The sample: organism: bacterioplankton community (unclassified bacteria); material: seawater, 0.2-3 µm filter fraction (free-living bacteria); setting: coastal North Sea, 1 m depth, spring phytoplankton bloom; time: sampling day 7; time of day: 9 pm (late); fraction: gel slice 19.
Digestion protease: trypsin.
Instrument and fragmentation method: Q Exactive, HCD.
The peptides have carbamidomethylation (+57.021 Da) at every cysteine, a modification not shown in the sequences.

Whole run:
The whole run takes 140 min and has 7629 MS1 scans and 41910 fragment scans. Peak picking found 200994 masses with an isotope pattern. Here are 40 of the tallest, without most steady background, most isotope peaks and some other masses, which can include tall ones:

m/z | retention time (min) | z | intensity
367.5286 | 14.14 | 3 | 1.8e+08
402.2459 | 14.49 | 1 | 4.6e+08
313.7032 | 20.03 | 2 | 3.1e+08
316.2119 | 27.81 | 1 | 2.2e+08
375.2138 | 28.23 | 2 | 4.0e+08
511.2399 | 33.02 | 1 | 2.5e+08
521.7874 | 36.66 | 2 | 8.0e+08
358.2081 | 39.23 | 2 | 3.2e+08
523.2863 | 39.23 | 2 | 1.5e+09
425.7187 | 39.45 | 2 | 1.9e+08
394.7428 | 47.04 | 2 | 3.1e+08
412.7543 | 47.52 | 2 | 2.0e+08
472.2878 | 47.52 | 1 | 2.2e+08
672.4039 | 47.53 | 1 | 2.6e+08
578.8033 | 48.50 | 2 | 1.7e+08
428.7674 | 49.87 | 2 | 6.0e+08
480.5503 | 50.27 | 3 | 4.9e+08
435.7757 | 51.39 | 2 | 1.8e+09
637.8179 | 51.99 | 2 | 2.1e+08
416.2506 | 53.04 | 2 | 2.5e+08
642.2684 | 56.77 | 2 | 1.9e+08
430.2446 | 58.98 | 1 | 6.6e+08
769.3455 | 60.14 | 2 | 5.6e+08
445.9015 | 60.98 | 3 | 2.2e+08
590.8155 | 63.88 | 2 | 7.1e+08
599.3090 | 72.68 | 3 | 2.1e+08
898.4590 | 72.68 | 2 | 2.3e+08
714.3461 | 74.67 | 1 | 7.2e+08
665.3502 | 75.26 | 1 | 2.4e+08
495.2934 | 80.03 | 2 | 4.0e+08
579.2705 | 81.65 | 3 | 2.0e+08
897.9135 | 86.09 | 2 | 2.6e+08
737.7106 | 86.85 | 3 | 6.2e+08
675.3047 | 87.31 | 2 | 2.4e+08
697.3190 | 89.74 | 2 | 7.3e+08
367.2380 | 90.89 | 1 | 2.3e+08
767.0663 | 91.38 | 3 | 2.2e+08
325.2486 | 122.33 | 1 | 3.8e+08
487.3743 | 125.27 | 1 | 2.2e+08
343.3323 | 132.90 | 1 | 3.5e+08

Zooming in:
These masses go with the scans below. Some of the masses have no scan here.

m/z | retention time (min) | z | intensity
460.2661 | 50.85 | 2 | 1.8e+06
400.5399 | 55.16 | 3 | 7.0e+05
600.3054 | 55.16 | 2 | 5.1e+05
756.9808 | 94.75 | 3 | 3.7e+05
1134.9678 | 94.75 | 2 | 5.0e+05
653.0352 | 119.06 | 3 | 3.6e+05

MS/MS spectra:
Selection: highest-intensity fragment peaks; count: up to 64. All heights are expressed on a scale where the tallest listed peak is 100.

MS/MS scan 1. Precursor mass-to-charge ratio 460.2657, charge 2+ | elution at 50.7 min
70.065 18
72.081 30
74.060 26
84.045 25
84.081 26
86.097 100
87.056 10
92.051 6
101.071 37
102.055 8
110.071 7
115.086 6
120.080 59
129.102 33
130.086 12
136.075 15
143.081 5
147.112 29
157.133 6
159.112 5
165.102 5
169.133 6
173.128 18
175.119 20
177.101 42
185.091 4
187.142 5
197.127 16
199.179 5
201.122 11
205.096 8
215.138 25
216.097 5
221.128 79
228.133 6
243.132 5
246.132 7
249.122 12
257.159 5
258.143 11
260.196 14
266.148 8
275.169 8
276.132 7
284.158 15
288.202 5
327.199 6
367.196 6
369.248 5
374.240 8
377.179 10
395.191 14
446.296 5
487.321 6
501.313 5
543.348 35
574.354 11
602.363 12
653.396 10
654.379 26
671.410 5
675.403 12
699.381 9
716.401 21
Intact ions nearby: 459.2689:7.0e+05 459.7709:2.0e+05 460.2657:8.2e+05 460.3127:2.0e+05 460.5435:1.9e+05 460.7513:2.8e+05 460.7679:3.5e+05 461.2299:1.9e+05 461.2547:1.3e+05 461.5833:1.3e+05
Peptide: TFQPSVIK
Reliability: possible
Runners-up: TFQPSVLK (possible)
Leucine and isoleucine cannot be told apart here.
Fragment matches (top candidate): 70.065 is immonium P, 72.081 is immonium V, 74.060 is a1, 84.045 is immonium Q-NH3, 84.081 is immonium K-NH3, 86.097 is immonium L/I, 101.071 is immonium Q, 120.080 is immonium F, 129.102 is y1-H2O, 130.086 is y1-NH3, 147.112 is y1, 185.091 is PS internal, 215.138 is y4-NH3++, 221.128 is a2, 249.122 is b2, 260.196 is y2, 266.148 is PSV-H2O internal, 276.132 is FQ internal, 284.158 is PSV internal, 327.199 is y6-H2O++, 377.179 is b3, 446.296 is y4, 543.348 is y5, 653.396 is y6-H2O, 654.379 is y6-NH3, 671.410 is y6

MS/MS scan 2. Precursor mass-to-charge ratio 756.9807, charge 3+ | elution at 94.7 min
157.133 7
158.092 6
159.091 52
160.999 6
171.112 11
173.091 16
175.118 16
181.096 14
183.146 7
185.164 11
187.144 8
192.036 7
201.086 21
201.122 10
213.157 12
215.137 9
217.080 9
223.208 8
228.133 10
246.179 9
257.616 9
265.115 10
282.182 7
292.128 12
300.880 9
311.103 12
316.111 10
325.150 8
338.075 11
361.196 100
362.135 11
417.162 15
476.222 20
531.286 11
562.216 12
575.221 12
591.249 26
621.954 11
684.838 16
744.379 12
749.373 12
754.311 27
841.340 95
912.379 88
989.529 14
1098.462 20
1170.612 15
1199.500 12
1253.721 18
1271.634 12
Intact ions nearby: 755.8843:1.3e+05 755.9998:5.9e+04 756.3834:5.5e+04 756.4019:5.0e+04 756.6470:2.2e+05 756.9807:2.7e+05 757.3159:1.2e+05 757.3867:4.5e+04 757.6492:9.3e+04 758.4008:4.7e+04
Peptide: AEDTYYQANNWASYDDWR as its M+1 isotope
Reliability: confident
Runners-up: -
Fragment matches: 158.092 is y1-NH3, 159.091 is immonium W, 173.091 is a2, 175.118 is y1, 201.086 is b2, 217.080 is DT internal, 265.115 is TY internal, 292.128 is YQ internal, 316.111 is b3, 361.196 is y2, 417.162 is b4, 476.222 is y3, 562.216 is b5-H2O, 591.249 is y4, 754.311 is y5, 841.340 is y6, 912.379 is y7, 1098.462 is y8

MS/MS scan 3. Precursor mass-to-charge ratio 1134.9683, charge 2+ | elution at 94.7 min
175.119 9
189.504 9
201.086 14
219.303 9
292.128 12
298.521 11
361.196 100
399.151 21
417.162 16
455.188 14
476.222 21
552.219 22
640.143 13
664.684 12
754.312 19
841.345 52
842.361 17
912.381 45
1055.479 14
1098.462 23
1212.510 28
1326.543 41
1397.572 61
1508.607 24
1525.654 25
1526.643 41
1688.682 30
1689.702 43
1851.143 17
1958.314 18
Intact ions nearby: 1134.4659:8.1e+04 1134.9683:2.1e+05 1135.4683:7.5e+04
Peptide: AEDTYYQANNWASYDDWR as its M+1 isotope
Reliability: confident
Runners-up: -
Fragment matches: 175.119 is y1, 201.086 is b2, 292.128 is YQ internal, 361.196 is y2, 399.151 is b4-H2O, 417.162 is b4, 455.188 is YYQ internal, 476.222 is y3, 754.312 is y5, 841.345 is y6, 912.381 is y7, 1098.462 is y8, 1212.510 is y9, 1326.543 is y10, 1397.572 is y11, 1508.607 is y12-NH3, 1525.654 is y12, 1688.682 is y13

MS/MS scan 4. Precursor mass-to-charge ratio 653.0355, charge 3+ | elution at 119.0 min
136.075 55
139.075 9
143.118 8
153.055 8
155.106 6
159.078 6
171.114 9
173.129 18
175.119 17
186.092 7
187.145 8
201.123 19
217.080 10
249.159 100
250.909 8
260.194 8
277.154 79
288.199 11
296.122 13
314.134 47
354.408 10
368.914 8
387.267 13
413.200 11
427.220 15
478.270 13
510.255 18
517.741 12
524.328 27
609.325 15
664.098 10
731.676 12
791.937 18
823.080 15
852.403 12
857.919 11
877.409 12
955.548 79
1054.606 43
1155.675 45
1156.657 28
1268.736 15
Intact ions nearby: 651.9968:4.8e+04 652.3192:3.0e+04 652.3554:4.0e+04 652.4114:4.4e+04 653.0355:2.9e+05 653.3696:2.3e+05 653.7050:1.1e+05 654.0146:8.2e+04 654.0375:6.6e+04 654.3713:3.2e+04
Peptide: YLVPTDLTVGQFVHVIR
Reliability: confident
Runners-up: -
Fragment matches: 136.075 is immonium Y, 173.129 is TV-CO internal, 175.119 is y1, 201.123 is TV internal, 217.080 is TD internal, 249.159 is a2, 277.154 is b2, 288.199 is y2, 296.122 is PTD-H2O internal, 314.134 is PTD internal, 387.267 is y3, 413.200 is VPTD internal, 478.270 is y8++, 524.328 is y4, 955.548 is y8, 1054.606 is y9, 1155.675 is y10, 1268.736 is y11

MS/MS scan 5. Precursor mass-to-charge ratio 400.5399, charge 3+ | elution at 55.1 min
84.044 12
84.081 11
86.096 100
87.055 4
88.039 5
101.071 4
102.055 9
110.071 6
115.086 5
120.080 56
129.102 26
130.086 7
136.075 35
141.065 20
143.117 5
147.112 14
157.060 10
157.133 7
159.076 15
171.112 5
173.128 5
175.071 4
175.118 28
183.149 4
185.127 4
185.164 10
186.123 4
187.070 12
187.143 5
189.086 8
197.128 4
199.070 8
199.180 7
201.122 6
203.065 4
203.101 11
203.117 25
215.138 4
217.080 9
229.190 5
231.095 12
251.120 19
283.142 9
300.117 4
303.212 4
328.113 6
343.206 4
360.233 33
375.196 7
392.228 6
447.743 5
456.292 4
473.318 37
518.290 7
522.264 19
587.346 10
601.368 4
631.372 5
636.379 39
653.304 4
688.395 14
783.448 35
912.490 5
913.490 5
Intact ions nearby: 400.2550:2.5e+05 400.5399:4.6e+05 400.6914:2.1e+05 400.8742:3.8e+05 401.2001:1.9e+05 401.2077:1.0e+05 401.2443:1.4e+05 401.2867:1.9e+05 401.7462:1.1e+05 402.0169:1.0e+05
Peptide: DATEFYLGKR
Reliability: confident
Runners-up: -
Fragment matches: 84.044 is immonium E-H2O, 84.081 is immonium K-NH3, 86.096 is immonium L/I, 88.039 is a1, 102.055 is immonium E, 120.080 is immonium F, 136.075 is immonium Y, 143.117 is LG-CO internal, 159.076 is a2, 171.112 is LG internal, 175.118 is y1, 186.123 is GK internal, 187.070 is b2, 203.101 is TE-CO internal, 231.095 is TE internal, 303.212 is y2, 343.206 is y3-NH3, 360.233 is y3, 392.228 is y6++, 447.743 is y7-H2O++, 456.292 is y4-NH3, 473.318 is y4, 636.379 is y5, 783.448 is y6, 912.490 is y7, 913.490 is y7 M+1

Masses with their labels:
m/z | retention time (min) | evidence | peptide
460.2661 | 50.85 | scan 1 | TFQPSVIK (I or L uncertain)
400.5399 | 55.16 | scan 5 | DATEFYLGKR
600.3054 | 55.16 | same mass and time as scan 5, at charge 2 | DATEFYLGKR
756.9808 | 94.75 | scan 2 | AEDTYYQANNWASYDDWR as its M+1 isotope
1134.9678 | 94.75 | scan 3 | AEDTYYQANNWASYDDWR as its M+1 isotope
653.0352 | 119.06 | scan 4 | YLVPTDLTVGQFVHVIR